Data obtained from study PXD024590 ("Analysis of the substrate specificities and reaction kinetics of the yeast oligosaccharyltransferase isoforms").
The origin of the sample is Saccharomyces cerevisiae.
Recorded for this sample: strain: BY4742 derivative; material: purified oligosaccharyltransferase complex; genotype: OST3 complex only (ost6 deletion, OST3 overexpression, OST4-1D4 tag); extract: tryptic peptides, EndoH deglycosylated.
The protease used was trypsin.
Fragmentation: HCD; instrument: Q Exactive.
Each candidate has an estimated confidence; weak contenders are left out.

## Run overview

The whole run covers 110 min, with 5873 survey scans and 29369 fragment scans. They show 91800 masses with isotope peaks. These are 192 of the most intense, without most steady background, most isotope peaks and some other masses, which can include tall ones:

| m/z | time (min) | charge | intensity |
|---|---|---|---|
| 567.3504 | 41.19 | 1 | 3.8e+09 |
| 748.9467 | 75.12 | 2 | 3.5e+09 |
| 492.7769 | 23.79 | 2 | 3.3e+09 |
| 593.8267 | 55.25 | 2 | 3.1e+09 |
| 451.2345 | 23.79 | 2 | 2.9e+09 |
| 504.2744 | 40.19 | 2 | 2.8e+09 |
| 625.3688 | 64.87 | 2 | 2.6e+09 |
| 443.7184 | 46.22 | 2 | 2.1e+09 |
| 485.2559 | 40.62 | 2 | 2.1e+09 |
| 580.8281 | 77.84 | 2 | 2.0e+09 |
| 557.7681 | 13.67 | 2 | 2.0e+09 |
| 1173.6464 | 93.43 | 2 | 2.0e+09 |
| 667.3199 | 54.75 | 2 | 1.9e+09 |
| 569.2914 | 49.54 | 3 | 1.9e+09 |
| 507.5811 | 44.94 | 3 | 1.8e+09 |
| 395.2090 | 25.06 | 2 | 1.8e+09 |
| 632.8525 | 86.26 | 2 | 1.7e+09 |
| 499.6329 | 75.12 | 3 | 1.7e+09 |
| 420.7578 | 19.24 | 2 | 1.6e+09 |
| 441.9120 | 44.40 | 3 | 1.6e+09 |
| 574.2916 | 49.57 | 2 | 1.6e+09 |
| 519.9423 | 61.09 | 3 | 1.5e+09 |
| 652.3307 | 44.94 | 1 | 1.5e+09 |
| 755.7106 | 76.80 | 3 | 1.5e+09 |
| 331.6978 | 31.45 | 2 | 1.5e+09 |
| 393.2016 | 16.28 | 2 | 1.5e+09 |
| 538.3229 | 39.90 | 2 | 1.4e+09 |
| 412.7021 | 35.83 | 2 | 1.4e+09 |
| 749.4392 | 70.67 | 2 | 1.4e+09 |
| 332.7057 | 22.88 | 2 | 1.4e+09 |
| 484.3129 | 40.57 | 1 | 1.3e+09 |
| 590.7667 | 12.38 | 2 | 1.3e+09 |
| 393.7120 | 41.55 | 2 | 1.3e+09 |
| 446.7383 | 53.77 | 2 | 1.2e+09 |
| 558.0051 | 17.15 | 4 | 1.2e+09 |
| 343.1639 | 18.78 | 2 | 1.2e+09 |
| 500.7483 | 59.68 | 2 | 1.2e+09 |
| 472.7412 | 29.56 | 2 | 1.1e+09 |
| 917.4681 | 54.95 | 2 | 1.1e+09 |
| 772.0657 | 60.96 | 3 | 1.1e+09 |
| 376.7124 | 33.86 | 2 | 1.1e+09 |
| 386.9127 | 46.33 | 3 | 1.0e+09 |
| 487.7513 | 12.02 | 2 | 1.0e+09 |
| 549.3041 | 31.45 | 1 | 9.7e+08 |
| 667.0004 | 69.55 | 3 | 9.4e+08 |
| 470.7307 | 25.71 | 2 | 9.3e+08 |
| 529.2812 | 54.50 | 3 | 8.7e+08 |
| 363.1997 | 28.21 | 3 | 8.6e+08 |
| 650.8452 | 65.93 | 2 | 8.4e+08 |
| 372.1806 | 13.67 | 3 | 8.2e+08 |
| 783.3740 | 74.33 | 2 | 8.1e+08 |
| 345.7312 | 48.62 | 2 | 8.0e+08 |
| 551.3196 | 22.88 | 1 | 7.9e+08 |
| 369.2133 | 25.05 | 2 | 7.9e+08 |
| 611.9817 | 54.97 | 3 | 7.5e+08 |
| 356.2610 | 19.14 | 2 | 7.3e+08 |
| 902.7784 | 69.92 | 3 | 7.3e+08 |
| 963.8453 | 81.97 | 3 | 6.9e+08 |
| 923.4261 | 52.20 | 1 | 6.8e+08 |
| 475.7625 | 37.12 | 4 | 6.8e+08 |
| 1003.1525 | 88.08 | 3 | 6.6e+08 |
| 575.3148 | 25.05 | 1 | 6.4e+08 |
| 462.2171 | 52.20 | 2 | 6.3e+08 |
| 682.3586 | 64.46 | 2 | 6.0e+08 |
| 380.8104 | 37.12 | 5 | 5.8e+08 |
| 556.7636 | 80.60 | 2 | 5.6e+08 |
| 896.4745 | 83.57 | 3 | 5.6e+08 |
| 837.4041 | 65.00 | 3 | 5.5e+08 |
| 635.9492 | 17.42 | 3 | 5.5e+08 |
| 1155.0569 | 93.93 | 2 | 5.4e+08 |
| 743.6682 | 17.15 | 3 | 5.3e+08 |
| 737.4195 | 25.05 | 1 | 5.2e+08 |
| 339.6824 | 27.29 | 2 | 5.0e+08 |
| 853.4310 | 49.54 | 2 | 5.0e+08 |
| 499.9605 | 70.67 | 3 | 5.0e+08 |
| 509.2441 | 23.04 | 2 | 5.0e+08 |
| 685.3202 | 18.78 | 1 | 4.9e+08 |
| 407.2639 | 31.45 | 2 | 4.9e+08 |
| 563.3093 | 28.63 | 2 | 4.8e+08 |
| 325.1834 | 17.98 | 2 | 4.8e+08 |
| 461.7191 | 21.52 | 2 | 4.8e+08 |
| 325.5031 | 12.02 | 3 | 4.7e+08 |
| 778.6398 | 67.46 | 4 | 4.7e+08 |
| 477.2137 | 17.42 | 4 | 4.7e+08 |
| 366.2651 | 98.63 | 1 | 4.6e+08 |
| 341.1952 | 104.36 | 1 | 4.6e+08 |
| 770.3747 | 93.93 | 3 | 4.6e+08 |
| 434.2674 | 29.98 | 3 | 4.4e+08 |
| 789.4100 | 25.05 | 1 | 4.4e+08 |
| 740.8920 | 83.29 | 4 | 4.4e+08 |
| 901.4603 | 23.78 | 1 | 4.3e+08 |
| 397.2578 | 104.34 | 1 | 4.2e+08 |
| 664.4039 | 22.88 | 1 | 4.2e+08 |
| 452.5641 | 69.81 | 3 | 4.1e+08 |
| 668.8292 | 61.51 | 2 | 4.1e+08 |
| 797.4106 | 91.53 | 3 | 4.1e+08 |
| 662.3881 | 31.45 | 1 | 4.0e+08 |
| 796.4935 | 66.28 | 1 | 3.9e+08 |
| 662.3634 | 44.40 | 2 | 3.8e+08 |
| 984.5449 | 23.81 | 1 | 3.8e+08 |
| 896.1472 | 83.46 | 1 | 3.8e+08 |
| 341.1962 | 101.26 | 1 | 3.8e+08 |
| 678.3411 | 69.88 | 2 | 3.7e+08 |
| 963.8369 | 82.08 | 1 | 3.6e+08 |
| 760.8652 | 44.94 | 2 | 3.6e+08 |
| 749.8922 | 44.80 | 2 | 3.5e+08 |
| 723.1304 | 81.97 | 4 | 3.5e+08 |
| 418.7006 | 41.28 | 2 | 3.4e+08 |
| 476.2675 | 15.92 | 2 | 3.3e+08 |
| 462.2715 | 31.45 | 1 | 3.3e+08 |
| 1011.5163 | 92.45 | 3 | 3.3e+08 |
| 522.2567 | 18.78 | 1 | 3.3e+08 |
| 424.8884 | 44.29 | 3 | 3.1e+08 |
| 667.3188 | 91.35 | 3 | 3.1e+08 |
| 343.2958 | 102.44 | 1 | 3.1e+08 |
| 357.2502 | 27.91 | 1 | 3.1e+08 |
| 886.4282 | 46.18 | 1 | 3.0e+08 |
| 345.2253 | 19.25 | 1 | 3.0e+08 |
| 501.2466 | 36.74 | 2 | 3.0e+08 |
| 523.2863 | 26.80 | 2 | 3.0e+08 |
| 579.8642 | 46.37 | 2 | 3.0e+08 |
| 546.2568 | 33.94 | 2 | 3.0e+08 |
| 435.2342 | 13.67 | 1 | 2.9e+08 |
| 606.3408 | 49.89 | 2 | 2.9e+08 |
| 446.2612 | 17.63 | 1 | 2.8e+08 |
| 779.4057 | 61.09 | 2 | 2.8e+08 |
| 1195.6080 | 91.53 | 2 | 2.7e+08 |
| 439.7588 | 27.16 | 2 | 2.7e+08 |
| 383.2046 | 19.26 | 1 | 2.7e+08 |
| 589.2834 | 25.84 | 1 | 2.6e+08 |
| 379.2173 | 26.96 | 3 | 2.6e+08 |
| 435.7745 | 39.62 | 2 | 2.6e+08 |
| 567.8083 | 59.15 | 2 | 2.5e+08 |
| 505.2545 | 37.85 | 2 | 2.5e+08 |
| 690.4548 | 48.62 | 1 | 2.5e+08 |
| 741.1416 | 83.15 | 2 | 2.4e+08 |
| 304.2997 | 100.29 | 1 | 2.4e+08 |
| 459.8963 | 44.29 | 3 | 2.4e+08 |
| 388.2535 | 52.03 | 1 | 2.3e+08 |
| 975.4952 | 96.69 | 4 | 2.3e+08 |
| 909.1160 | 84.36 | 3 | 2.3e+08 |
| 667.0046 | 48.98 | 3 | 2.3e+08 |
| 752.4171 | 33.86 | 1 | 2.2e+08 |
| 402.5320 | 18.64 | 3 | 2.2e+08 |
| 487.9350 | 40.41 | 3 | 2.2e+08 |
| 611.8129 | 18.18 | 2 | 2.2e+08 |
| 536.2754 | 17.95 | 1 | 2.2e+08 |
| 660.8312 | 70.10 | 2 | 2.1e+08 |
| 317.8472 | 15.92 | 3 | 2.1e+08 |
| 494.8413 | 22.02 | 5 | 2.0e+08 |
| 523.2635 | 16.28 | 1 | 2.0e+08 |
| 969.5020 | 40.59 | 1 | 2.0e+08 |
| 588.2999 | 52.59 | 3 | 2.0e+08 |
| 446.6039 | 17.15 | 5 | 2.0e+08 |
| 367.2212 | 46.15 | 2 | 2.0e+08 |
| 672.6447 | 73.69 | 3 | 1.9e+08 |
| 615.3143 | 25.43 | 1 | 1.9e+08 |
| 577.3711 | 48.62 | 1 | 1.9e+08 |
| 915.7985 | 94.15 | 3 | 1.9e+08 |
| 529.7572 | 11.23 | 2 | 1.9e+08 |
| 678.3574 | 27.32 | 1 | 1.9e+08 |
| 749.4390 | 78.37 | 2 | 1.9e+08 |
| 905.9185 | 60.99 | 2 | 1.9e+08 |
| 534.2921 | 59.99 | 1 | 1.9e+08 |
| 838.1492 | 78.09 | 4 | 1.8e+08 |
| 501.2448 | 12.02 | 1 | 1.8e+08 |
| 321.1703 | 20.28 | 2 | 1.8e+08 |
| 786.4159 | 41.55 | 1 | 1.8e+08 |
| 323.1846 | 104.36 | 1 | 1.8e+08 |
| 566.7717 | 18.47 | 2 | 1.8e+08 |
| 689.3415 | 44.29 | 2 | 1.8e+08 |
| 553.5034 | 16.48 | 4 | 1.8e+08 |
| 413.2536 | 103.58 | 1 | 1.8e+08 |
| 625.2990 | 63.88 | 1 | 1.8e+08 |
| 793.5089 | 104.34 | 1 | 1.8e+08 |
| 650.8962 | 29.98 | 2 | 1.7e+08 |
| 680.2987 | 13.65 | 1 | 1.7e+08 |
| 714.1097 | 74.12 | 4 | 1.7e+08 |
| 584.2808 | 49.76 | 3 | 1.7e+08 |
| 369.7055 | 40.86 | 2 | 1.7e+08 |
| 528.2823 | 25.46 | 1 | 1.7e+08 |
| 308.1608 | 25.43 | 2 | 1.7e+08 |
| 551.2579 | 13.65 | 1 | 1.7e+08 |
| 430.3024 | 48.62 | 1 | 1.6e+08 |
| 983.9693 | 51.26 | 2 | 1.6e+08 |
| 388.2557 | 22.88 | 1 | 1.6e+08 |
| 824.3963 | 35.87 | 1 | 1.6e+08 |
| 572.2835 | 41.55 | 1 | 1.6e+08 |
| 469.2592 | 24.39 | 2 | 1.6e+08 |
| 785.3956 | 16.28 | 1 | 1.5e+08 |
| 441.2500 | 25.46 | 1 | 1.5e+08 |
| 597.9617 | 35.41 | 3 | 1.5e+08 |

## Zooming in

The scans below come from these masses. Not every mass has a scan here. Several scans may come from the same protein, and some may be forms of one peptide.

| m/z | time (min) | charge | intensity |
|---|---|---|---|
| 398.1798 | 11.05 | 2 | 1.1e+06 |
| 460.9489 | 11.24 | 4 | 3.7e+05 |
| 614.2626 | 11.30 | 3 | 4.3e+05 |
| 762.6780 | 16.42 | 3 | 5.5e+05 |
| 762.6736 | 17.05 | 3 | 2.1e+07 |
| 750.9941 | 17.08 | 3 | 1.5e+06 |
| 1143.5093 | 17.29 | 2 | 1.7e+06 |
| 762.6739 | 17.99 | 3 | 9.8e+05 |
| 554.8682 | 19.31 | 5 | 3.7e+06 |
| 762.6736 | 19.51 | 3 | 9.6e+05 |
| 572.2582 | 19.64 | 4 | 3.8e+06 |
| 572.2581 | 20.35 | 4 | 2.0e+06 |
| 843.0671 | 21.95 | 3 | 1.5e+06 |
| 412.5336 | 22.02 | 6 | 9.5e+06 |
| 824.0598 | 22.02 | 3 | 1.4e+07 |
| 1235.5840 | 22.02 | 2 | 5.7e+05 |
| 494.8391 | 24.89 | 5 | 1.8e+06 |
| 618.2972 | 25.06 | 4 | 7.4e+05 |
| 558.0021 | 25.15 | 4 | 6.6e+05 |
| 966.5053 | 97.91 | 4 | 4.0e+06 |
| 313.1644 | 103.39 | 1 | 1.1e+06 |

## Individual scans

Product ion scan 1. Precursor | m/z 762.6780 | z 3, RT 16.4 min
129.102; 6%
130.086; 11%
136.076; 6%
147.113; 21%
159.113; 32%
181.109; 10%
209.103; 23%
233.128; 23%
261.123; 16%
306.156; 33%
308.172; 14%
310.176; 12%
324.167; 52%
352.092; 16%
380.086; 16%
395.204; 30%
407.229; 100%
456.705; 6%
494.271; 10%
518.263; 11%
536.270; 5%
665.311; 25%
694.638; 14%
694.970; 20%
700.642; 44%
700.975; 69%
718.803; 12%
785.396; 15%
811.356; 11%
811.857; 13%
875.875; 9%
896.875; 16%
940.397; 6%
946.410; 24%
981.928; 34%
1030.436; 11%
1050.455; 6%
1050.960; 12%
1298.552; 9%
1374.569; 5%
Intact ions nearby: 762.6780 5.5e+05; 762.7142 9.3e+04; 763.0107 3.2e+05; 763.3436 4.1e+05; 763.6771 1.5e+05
Call: SVHAVH[Carbamidomethyl]SHADGTSYDEEPYK (35%) or SVHAVHSH[Carbamidomethyl]ADGTSYDEEPYK (35%)
Too few site-determining ions to place the modification firmly.
From: Dolichyl-diphosphooligosaccharide--protein glycosyltransferase subunit WBP1 (WBP1, P33767), if the peptide is right
Explained peaks (first sequence): 129.102 = y1-18, 130.086 = y1-17, 136.076 = immonium Y, 147.113 = y1, 159.113 = a2, 181.109 = int HA-28, 209.103 = int HA, 233.128 = int PY-28, 261.123 = int PY, 306.156 = b3-18, 308.172 = int VHA, 310.176 = y2, 324.167 = b3, 395.204 = b4, 407.229 = y3, 494.271 = b5, 518.263 = y4-18, 536.270 = y4, 665.311 = y5, 700.642 = y18^3+, 700.975 = y18^3+ isotope, 811.356 = b15^2+, 811.857 = b15^2+ isotope, 875.875 = b16^2+, 896.875 = y15^2+, 940.397 = b17^2+, 946.410 = y16^2+, 981.928 = y17^2+, 1030.436 = y8, 1050.455 = y18^2+, 1050.960 = y18^2+ isotope, 1374.569 = y12

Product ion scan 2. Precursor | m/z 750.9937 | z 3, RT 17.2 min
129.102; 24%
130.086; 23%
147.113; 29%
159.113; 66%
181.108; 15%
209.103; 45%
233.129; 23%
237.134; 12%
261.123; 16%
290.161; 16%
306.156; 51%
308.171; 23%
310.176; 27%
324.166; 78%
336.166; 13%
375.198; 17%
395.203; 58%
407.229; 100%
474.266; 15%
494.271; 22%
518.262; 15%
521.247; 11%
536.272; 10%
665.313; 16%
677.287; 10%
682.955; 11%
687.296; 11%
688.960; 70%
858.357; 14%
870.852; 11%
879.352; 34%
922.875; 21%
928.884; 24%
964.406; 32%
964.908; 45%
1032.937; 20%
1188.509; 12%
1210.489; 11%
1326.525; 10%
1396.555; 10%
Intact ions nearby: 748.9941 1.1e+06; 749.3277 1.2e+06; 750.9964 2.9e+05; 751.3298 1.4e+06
Call: SVHAVHSHADGTSYDEEPYK, carrying a sodium ion in place of a proton (+21.982 Da) at an undetermined site (90%)
From: Dolichyl-diphosphooligosaccharide--protein glycosyltransferase subunit WBP1 (WBP1, P33767)
Explained peaks: 129.102 = y1-18, 130.086 = y1-17, 147.113 = y1, 159.113 = a2, 181.108 = int HA-28, 209.103 = int HA, 233.129 = int PY-28, 237.134 = int VH, 261.123 = int PY, 306.156 = b3-18, 308.171 = int VHA, 310.176 = y2, 324.166 = b3, 395.203 = b4, 407.229 = y3, 494.271 = b5, 518.262 = y4-18, 536.272 = y4, 665.313 = y5, 688.960 = y18^3+, 858.357 = b16^2+, 879.352 = y15^2+, 922.875 = b17^2+, 928.884 = y16^2+, 964.406 = y17^2+, 964.908 = y17^2+ isotope, 1032.937 = y18^2+, 1188.509 = y10, 1396.555 = y12

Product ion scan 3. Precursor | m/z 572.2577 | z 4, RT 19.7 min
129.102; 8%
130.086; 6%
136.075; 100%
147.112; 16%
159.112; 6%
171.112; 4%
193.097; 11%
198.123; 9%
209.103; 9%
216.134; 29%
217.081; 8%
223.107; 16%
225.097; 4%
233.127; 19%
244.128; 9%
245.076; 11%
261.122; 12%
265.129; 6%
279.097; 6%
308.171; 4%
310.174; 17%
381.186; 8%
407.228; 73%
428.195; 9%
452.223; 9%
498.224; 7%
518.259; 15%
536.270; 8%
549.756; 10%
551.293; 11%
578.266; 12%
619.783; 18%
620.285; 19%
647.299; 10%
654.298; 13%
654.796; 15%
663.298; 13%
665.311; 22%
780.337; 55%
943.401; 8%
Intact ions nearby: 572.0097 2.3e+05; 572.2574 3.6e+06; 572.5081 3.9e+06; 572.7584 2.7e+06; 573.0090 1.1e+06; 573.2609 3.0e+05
Compared with scan 2, this peptide measures about 35.04 Da heavier. Recurring here: that scan's y1, y2, y3, y4 and y5.
Call: [Carbamidomethyl]-SVHAVHSHADGTSYDEEPYK (65%) or SVH[Carbamidomethyl]AVHSHADGTSYDEEPYK (5%)
Too few site-determining ions to place the modification firmly.
From: Dolichyl-diphosphooligosaccharide--protein glycosyltransferase subunit WBP1 (WBP1, P33767), if the peptide is right
Explained peaks (first sequence): 129.102 = y1-18, 130.086 = y1-17, 136.075 = immonium Y, 147.112 = y1, 171.112 = int AV, 209.103 = int HA, 216.134 = a2, 217.081 = int DE-28, 225.097 = int HS, 233.127 = int PY-28, 244.128 = b2, 245.076 = int DE, 261.122 = int PY, 279.097 = int YD, 308.171 = int VHA, 310.174 = y2, 381.186 = b3, 407.228 = y3, 452.223 = b4, 518.259 = y4-18, 536.270 = y4, 549.756 = b10^2+, 551.293 = b5, 578.266 = b11^2+, 619.783 = b12-18^2+, 620.285 = b12-18^2+ isotope, 647.299 = y5-18, 663.298 = b13-18^2+, 665.311 = y5, 780.337 = y6, 943.401 = y7

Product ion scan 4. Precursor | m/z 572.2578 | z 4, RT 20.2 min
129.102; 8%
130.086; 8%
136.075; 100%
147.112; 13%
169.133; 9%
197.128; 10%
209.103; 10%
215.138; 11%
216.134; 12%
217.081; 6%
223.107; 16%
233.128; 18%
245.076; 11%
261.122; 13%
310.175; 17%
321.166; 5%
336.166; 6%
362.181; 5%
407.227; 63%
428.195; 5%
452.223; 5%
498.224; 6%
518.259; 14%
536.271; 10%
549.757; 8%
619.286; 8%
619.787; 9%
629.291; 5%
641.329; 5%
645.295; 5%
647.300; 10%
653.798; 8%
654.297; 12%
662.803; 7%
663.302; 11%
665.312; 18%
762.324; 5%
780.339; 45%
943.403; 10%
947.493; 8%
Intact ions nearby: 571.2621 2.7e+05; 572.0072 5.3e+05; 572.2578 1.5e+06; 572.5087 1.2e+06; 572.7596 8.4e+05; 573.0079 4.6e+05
Call: [Carbamidomethyl]-SVHAVHSHADGTSYDEEPYK (25%) or SVH[Carbamidomethyl]AVHSHADGTSYDEEPYK (10%)
Too few site-determining ions to place the modification firmly.
From: Dolichyl-diphosphooligosaccharide--protein glycosyltransferase subunit WBP1 (WBP1, P33767), if the peptide is right
Explained peaks (first sequence): 129.102 = y1-18, 130.086 = y1-17, 136.075 = immonium Y, 147.112 = y1, 209.103 = int HA, 216.134 = a2, 217.081 = int DE-28, 233.128 = int PY-28, 245.076 = int DE, 261.122 = int PY, 310.175 = y2, 407.227 = y3, 452.223 = b4, 518.259 = y4-18, 536.271 = y4, 549.757 = b10^2+, 619.787 = b12-18^2+, 647.300 = y5-18, 663.302 = b13-18^2+, 665.312 = y5, 762.324 = y6-18, 780.339 = y6, 943.403 = y7

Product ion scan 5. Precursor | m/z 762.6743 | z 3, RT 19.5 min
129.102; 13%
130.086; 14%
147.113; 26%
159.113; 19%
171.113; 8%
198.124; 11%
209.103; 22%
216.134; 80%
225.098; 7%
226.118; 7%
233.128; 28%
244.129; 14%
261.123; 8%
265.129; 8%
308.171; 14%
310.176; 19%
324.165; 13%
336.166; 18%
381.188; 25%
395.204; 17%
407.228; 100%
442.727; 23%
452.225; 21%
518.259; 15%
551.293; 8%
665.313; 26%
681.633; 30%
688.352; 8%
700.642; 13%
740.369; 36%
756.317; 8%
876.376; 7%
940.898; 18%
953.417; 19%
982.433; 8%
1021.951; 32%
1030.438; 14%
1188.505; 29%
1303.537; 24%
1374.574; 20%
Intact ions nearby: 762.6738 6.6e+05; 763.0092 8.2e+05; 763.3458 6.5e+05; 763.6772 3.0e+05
Against scan 2, the neutral mass is about 35.04 Da heavier. The peaks in common include that scan's y1, y2, y3, y5 and y10.
Call: [Carbamidomethyl]-SVHAVHSHADGTSYDEEPYK (75%)
From: Dolichyl-diphosphooligosaccharide--protein glycosyltransferase subunit WBP1 (WBP1, P33767), if the peptide is right
Explained peaks: 129.102 = y1-18, 130.086 = y1-17, 147.113 = y1, 171.113 = int AV, 209.103 = int HA, 216.134 = a2, 225.098 = int HS, 226.118 = b2-18, 233.128 = int PY-28, 244.129 = b2, 261.123 = int PY, 308.171 = int VHA, 310.176 = y2, 324.165 = int VHS, 381.188 = b3, 395.204 = int AVHS, 407.228 = y3, 452.225 = b4, 518.259 = y4-18, 551.293 = b5, 665.313 = y5, 681.633 = y18^3+, 688.352 = b6, 756.317 = y13^2+, 953.417 = y17^2+, 1021.951 = y18^2+, 1030.438 = y8, 1188.505 = y10, 1303.537 = y11, 1374.574 = y12

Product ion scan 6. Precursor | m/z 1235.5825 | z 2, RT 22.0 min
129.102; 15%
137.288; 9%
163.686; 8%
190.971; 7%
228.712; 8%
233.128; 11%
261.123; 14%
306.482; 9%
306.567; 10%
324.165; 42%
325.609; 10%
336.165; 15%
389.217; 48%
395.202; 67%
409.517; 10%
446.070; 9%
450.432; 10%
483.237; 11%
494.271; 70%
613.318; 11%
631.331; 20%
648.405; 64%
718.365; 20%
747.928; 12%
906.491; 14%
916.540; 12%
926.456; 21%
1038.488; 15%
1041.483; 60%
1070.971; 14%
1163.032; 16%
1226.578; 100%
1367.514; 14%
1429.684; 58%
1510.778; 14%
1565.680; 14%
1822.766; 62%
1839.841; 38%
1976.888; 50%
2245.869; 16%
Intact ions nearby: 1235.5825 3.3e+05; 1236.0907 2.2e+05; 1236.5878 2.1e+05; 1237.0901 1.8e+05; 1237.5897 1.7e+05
Compared with scan 2, the neutral mass is about 219.19 Da heavier. Shared peaks include that scan's b3, b4 and b5. Moved by the same mass, divided by the ion's charge: scan 2's y16^2+ to 1038.488 (y18^2+ here).
Call: SVHAVHSHADGTSYDEEPYKIK (90%)
From: Dolichyl-diphosphooligosaccharide--protein glycosyltransferase subunit WBP1 (WBP1, P33767)
Explained peaks: 129.102 = y1-18, 233.128 = int PY-28, 261.123 = int PY, 324.165 = b3, 389.217 = int PYK, 395.202 = b4, 494.271 = b5, 613.318 = b6-18, 631.331 = b6, 648.405 = y5, 718.365 = b7, 906.491 = y7, 926.456 = b9, 1038.488 = y18^2+, 1041.483 = b10, 1226.578 = prec-18^2+, 1429.684 = y12, 1822.766 = b17, 1839.841 = y16, 1976.888 = y17

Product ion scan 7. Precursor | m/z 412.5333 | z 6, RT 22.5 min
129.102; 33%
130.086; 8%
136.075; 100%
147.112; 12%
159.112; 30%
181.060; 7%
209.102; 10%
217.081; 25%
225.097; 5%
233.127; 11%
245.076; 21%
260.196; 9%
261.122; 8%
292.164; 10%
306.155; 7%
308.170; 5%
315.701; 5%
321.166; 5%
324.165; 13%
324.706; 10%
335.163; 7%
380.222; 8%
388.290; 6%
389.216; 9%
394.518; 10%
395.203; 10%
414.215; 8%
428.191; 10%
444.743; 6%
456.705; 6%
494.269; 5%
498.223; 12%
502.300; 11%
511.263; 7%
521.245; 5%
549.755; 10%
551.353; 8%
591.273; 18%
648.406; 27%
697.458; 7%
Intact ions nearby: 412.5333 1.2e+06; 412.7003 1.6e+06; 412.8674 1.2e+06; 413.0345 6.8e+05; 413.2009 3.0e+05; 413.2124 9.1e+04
The same neutral mass as scan 6, at another charge and at about the same time. Recurring here: scan 6's b3, b4, b5 and y5.
Call: SVHAVHSHADGTSYDEEPYKIK (99%)
From: Dolichyl-diphosphooligosaccharide--protein glycosyltransferase subunit WBP1 (WBP1, P33767)
Explained peaks: 129.102 = y1-18, 130.086 = y1-17, 136.075 = immonium Y, 147.112 = y1, 159.112 = a2, 209.102 = int HA, 217.081 = int DE-28, 225.097 = int HS, 233.127 = int PY-28, 245.076 = int DE, 260.196 = y2, 261.122 = int PY, 292.164 = int YK, 306.155 = b3-18, 308.170 = int VHA, 324.165 = b3, 324.706 = y5^2+, 380.222 = y6-18^2+, 388.290 = y3, 389.216 = int PYK, 395.203 = b4, 444.743 = y7-18^2+, 494.269 = b5, 502.300 = int PYKI, 511.263 = y8^2+, 521.245 = b10^2+, 549.755 = b11^2+, 551.353 = y4, 591.273 = b12-18^2+, 648.406 = y5

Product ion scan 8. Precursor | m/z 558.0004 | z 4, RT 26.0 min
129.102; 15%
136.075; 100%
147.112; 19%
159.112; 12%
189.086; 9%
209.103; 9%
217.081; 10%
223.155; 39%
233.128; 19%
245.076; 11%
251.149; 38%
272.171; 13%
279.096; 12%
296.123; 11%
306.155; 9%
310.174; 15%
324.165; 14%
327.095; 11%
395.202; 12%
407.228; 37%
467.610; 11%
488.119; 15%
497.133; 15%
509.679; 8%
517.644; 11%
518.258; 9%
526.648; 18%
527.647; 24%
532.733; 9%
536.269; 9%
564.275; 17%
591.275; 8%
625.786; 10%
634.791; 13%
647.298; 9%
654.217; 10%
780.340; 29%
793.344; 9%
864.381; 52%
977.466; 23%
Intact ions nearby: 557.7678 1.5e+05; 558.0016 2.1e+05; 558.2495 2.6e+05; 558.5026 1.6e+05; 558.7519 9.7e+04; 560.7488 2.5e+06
Relative to scan 2, this peptide measures about 21.99 Da lighter. The peaks in common include scan 2's b3, b4, y1, y2, y3 and y4.
Call: SVHAVHSHADGTSYDEEPYK (90%)
From: Dolichyl-diphosphooligosaccharide--protein glycosyltransferase subunit WBP1 (WBP1, P33767)
Explained peaks: 129.102 = y1-18, 136.075 = immonium Y, 147.112 = y1, 159.112 = a2, 189.086 = int TS, 209.103 = int HA, 217.081 = int DE-28, 245.076 = int DE, 279.096 = int YD, 306.155 = b3-18, 310.174 = y2, 324.165 = b3, 395.202 = b4, 407.228 = y3, 518.258 = y4-18, 536.269 = y4, 591.275 = b12-18^2+, 634.791 = b13-18^2+, 647.298 = y5-18, 780.340 = y6

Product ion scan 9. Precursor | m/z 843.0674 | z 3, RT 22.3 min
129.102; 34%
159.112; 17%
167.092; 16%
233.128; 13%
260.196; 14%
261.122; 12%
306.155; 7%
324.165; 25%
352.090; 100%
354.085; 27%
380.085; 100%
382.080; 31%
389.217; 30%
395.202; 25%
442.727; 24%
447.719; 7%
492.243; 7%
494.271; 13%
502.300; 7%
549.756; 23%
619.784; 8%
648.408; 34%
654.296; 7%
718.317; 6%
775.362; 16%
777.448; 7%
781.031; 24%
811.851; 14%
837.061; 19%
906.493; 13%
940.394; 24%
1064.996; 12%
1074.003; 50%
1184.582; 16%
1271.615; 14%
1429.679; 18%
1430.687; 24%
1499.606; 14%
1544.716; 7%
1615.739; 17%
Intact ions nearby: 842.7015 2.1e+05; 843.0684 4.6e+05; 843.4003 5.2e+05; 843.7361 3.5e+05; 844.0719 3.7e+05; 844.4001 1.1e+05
Call: not identified

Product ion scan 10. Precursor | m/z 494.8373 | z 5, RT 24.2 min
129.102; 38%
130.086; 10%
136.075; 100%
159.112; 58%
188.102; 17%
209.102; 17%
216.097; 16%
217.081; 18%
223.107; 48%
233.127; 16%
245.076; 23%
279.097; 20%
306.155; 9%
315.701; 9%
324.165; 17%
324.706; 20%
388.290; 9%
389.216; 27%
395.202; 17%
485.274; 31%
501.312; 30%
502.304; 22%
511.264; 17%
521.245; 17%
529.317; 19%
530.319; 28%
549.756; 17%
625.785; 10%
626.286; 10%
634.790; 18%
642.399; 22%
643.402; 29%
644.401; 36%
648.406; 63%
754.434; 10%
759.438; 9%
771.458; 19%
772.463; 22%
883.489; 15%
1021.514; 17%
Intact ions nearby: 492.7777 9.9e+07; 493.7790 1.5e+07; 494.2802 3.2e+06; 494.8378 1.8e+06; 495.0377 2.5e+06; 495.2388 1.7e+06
Same neutral mass as scan 6, in a different charge state, but 2 min later. The peaks in common include scan 6's b3, b4 and y5.
Call: SVHAVHSHADGTSYDEEPYKIK (90%)
From: Dolichyl-diphosphooligosaccharide--protein glycosyltransferase subunit WBP1 (WBP1, P33767)
Explained peaks: 129.102 = y1-18, 130.086 = y1-17, 136.075 = immonium Y, 159.112 = a2, 209.102 = int HA, 217.081 = int DE-28, 245.076 = int DE, 279.097 = int YD, 306.155 = b3-18, 324.165 = b3, 324.706 = y5^2+, 388.290 = y3, 389.216 = int PYK, 395.202 = b4, 502.304 = int PYKI, 511.264 = y8^2+, 521.245 = b10^2+, 549.756 = b11^2+, 634.790 = b13-18^2+, 648.406 = y5, 759.438 = y6-18, 1021.514 = y8

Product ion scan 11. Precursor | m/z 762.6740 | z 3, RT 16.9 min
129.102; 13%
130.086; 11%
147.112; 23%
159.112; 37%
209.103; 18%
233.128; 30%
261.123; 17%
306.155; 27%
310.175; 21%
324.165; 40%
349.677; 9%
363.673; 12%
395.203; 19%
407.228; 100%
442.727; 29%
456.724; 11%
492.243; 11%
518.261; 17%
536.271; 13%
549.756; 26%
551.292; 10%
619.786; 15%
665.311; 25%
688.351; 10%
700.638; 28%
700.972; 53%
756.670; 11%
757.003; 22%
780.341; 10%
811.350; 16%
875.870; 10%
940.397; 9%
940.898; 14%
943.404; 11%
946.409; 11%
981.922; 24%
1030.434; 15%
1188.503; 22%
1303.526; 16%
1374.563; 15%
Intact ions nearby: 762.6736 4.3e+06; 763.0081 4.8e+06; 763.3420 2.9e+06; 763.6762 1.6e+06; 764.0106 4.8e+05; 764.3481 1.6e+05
Compared with scan 8, the neutral mass is about 57.03 Da heavier. Recurring here: scan 8's b3, b4, y1, y2, y3, y4 and y6.
Call: SVHAVH[Carbamidomethyl]SHADGTSYDEEPYK (50%)
From: Dolichyl-diphosphooligosaccharide--protein glycosyltransferase subunit WBP1 (WBP1, P33767), if the peptide is right
Explained peaks: 129.102 = y1-18, 130.086 = y1-17, 147.112 = y1, 159.112 = a2, 209.103 = int HA, 233.128 = int PY-28, 261.123 = int PY, 306.155 = b3-18, 310.175 = y2, 324.165 = b3, 395.203 = b4, 407.228 = y3, 456.724 = b8^2+, 492.243 = b9^2+, 518.261 = y4-18, 536.271 = y4, 549.756 = b10^2+, 619.786 = b12-18^2+, 665.311 = y5, 688.351 = b6, 700.638 = y18^3+, 700.972 = y18^3+ isotope, 756.670 = prec-18^3+, 757.003 = prec-17^3+, 780.341 = y6, 811.350 = b15^2+, 875.870 = b16^2+, 940.397 = b17^2+, 940.898 = b17^2+ isotope, 943.404 = y7, 946.409 = y16^2+, 981.922 = y17^2+, 1030.434 = y8, 1188.503 = y10, 1303.526 = y11, 1374.563 = y12

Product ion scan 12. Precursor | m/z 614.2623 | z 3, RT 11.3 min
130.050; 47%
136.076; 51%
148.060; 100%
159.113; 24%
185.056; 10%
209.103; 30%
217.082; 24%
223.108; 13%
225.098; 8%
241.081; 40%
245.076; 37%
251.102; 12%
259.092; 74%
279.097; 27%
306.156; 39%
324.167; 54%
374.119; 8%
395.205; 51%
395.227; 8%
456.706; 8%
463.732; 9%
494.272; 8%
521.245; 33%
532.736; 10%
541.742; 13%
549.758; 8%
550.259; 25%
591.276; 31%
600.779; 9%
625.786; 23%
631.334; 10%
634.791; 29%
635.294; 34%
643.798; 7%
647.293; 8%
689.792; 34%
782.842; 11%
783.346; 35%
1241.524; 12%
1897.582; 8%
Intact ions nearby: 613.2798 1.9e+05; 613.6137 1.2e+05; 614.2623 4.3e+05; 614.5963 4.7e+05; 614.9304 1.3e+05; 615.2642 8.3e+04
Relative to scan 8, this peptide measures about 388.21 Da lighter. The peaks in common include that scan's b3 and b4. Shifted by that mass: scan 8's y4 to 148.060 (y1 here).
Call: SVHAVHSHADGTSYDEE (99%)
From: Dolichyl-diphosphooligosaccharide--protein glycosyltransferase subunit WBP1 (WBP1, P33767)
Explained peaks: 130.050 = y1-18, 136.076 = immonium Y, 148.060 = y1, 159.113 = a2, 209.103 = int HA, 217.082 = int DE-28, 223.108 = int SY-28, 225.098 = int HS, 245.076 = int DE, 251.102 = int SY, 259.092 = y2-18, 279.097 = int YD, 306.156 = b3-18, 324.167 = b3, 374.119 = y3-18, 395.205 = b4, 463.732 = b9^2+, 494.272 = b5, 521.245 = b10^2+, 549.758 = b11^2+, 591.276 = b12-18^2+, 631.334 = b6, 634.791 = b13-18^2+, 635.294 = b13-18^2+ isotope, 643.798 = b13^2+, 782.842 = b15^2+

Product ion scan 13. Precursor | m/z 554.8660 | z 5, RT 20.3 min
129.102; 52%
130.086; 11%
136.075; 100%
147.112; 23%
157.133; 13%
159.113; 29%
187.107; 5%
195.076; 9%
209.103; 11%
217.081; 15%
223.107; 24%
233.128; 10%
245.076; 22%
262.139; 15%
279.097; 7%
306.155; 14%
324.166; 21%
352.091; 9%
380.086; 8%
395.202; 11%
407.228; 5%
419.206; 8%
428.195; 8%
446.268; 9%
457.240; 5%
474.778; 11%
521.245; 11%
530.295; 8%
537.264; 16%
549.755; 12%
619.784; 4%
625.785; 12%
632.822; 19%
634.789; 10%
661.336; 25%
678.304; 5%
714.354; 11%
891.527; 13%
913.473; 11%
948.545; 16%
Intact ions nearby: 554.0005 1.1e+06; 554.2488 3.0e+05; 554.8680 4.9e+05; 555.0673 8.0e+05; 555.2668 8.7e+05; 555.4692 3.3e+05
Call: no peptide assigned

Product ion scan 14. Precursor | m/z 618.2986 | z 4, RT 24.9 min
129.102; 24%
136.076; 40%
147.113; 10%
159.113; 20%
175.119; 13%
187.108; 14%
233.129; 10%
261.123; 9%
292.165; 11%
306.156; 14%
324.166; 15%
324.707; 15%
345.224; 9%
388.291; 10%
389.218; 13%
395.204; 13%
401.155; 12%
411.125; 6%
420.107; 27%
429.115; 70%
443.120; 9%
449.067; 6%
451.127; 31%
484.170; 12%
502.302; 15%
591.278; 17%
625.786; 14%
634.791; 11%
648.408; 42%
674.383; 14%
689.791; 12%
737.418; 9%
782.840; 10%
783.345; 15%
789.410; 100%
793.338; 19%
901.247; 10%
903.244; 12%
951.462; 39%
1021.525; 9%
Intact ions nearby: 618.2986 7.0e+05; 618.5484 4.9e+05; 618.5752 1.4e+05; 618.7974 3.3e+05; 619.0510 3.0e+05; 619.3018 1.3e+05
The same neutral mass as scan 7, at another charge, but 2 min later. The peaks in common include that scan's b3, b4, y1, y3, y5 and y5^2+.
Call: SVHAVHSHADGTSYDEEPYKIK (90%)
From: Dolichyl-diphosphooligosaccharide--protein glycosyltransferase subunit WBP1 (WBP1, P33767)
Explained peaks: 129.102 = y1-18, 136.076 = immonium Y, 147.113 = y1, 159.113 = a2, 187.108 = b2, 306.156 = b3-18, 324.166 = b3, 324.707 = y5^2+, 388.291 = y3, 389.218 = int PYK, 395.204 = b4, 502.302 = int PYKI, 591.278 = b12-18^2+, 634.791 = b13-18^2+, 648.408 = y5, 782.840 = b15^2+, 783.345 = b15^2+ isotope, 1021.525 = y8

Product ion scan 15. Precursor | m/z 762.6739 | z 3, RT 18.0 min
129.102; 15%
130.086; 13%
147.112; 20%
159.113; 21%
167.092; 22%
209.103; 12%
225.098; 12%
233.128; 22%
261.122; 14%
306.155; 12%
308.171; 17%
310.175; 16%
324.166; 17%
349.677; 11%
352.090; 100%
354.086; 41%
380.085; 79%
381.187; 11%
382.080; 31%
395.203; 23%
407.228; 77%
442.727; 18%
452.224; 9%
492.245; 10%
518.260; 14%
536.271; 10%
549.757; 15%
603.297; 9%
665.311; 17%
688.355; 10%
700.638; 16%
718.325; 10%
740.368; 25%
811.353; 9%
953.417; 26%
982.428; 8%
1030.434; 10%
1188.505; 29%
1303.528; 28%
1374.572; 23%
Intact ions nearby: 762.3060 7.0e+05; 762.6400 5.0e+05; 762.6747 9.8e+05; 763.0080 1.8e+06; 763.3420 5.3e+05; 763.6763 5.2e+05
Call: SVH[Carbamidomethyl]AVHSHADGTSYDEEPYK (35%) or SVHAVH[Carbamidomethyl]SHADGTSYDEEPYK (20%) or [Carbamidomethyl]-SVHAVHSHADGTSYDEEPYK (15%)
Too few site-determining ions to place the modification firmly.
From: Dolichyl-diphosphooligosaccharide--protein glycosyltransferase subunit WBP1 (WBP1, P33767), if the peptide is right
Explained peaks (first sequence): 129.102 = y1-18, 130.086 = y1-17, 147.112 = y1, 159.113 = a2, 209.103 = int HA, 225.098 = int HS, 233.128 = int PY-28, 261.122 = int PY, 306.155 = int VHS-18, 308.171 = int AVH, 310.175 = y2, 324.166 = int VHS, 381.187 = b3, 395.203 = int AVHS, 407.228 = y3, 452.224 = b4, 492.245 = b9^2+, 518.260 = y4-18, 536.271 = y4, 549.757 = b10^2+, 665.311 = y5, 688.355 = b6, 700.638 = y18^3+, 811.353 = b15^2+, 953.417 = y17^2+, 1030.434 = y8, 1188.505 = y10, 1303.528 = y11, 1374.572 = y12

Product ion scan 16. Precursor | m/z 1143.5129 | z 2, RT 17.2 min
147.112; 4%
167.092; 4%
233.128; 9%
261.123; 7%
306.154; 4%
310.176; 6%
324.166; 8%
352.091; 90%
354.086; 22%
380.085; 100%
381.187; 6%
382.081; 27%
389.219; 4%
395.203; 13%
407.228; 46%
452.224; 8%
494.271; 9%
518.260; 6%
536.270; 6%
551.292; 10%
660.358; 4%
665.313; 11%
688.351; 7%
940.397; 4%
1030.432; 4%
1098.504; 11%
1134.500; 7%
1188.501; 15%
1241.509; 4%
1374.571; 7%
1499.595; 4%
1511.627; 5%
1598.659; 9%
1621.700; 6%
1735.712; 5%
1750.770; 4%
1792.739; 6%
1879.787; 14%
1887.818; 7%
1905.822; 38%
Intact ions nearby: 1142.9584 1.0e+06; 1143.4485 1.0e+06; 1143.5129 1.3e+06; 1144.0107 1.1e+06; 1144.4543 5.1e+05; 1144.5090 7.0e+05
Call: SVHAVH[Carbamidomethyl]SHADGTSYDEEPYK (35%) or SVH[Carbamidomethyl]AVHSHADGTSYDEEPYK (30%) or [Carbamidomethyl]-SVHAVHSHADGTSYDEEPYK (10%)
Too few site-determining ions to place the modification firmly.
From: Dolichyl-diphosphooligosaccharide--protein glycosyltransferase subunit WBP1 (WBP1, P33767), if the peptide is right
Explained peaks (first sequence): 147.112 = y1, 306.154 = b3-18, 310.176 = y2, 324.166 = b3, 381.187 = int VH[Carbamidomethyl]S, 389.219 = y3-18, 395.203 = b4, 407.228 = y3, 452.224 = int AVH[Carbamidomethyl]S, 494.271 = b5, 518.260 = y4-18, 536.270 = y4, 660.358 = a6, 665.313 = y5, 688.351 = b6, 940.397 = b17^2+, 1030.432 = y8, 1098.504 = b10, 1134.500 = prec-18^2+, 1188.501 = y10, 1374.571 = y12, 1511.627 = y13, 1598.659 = y14, 1621.700 = b15, 1792.739 = y15, 1879.787 = b17

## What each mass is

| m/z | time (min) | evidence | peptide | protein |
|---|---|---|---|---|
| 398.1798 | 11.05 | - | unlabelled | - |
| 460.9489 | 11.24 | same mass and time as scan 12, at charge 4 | SVHAVHSHADGTSYDEE | WBP1 |
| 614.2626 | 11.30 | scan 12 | SVHAVHSHADGTSYDEE | WBP1 |
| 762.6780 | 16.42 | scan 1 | SVHAVH[Carbamidomethyl]SHADGTSYDEEPYK (only a guess) | WBP1, if the peptide is right |
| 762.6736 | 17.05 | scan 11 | SVHAVH[Carbamidomethyl]SHADGTSYDEEPYK (uncertain) | WBP1, if the peptide is right |
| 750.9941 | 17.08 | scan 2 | SVHAVHSHADGTSYDEEPYK + a sodium ion in place of a proton (+21.982 Da) (site open) | WBP1 |
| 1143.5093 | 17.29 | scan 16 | SVHAVH[Carbamidomethyl]SHADGTSYDEEPYK (only a guess) | WBP1, if the peptide is right |
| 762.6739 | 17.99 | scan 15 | SVH[Carbamidomethyl]AVHSHADGTSYDEEPYK (only a guess) | WBP1, if the peptide is right |
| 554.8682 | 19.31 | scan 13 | unlabelled | - |
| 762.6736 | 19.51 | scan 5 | [Carbamidomethyl]-SVHAVHSHADGTSYDEEPYK (uncertain) | WBP1, if the peptide is right |
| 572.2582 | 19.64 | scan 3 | [Carbamidomethyl]-SVHAVHSHADGTSYDEEPYK (uncertain) | WBP1, if the peptide is right |
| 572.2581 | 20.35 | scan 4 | [Carbamidomethyl]-SVHAVHSHADGTSYDEEPYK (only a guess) | WBP1, if the peptide is right |
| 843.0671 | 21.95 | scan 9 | unlabelled | - |
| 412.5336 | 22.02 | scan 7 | SVHAVHSHADGTSYDEEPYKIK | WBP1 |
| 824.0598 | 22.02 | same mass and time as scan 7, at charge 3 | SVHAVHSHADGTSYDEEPYKIK | WBP1 |
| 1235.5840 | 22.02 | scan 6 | SVHAVHSHADGTSYDEEPYKIK | WBP1 |
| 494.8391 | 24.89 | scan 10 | SVHAVHSHADGTSYDEEPYKIK | WBP1 |
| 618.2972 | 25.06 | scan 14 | SVHAVHSHADGTSYDEEPYKIK | WBP1 |
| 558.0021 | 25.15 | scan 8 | SVHAVHSHADGTSYDEEPYK | WBP1 |
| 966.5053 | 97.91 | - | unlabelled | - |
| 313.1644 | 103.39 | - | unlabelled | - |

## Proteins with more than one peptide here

- Scans 2, 6, 7, 8, 10, 12 and 14: 3 peptides of Dolichyl-diphosphooligosaccharide--protein glycosyltransferase subunit WBP1 (WBP1, P33767). These scans cover residues 266-287 of its 430 residues. Scans 1, 3, 4, 5, 11, 15 and 16 may belong here too.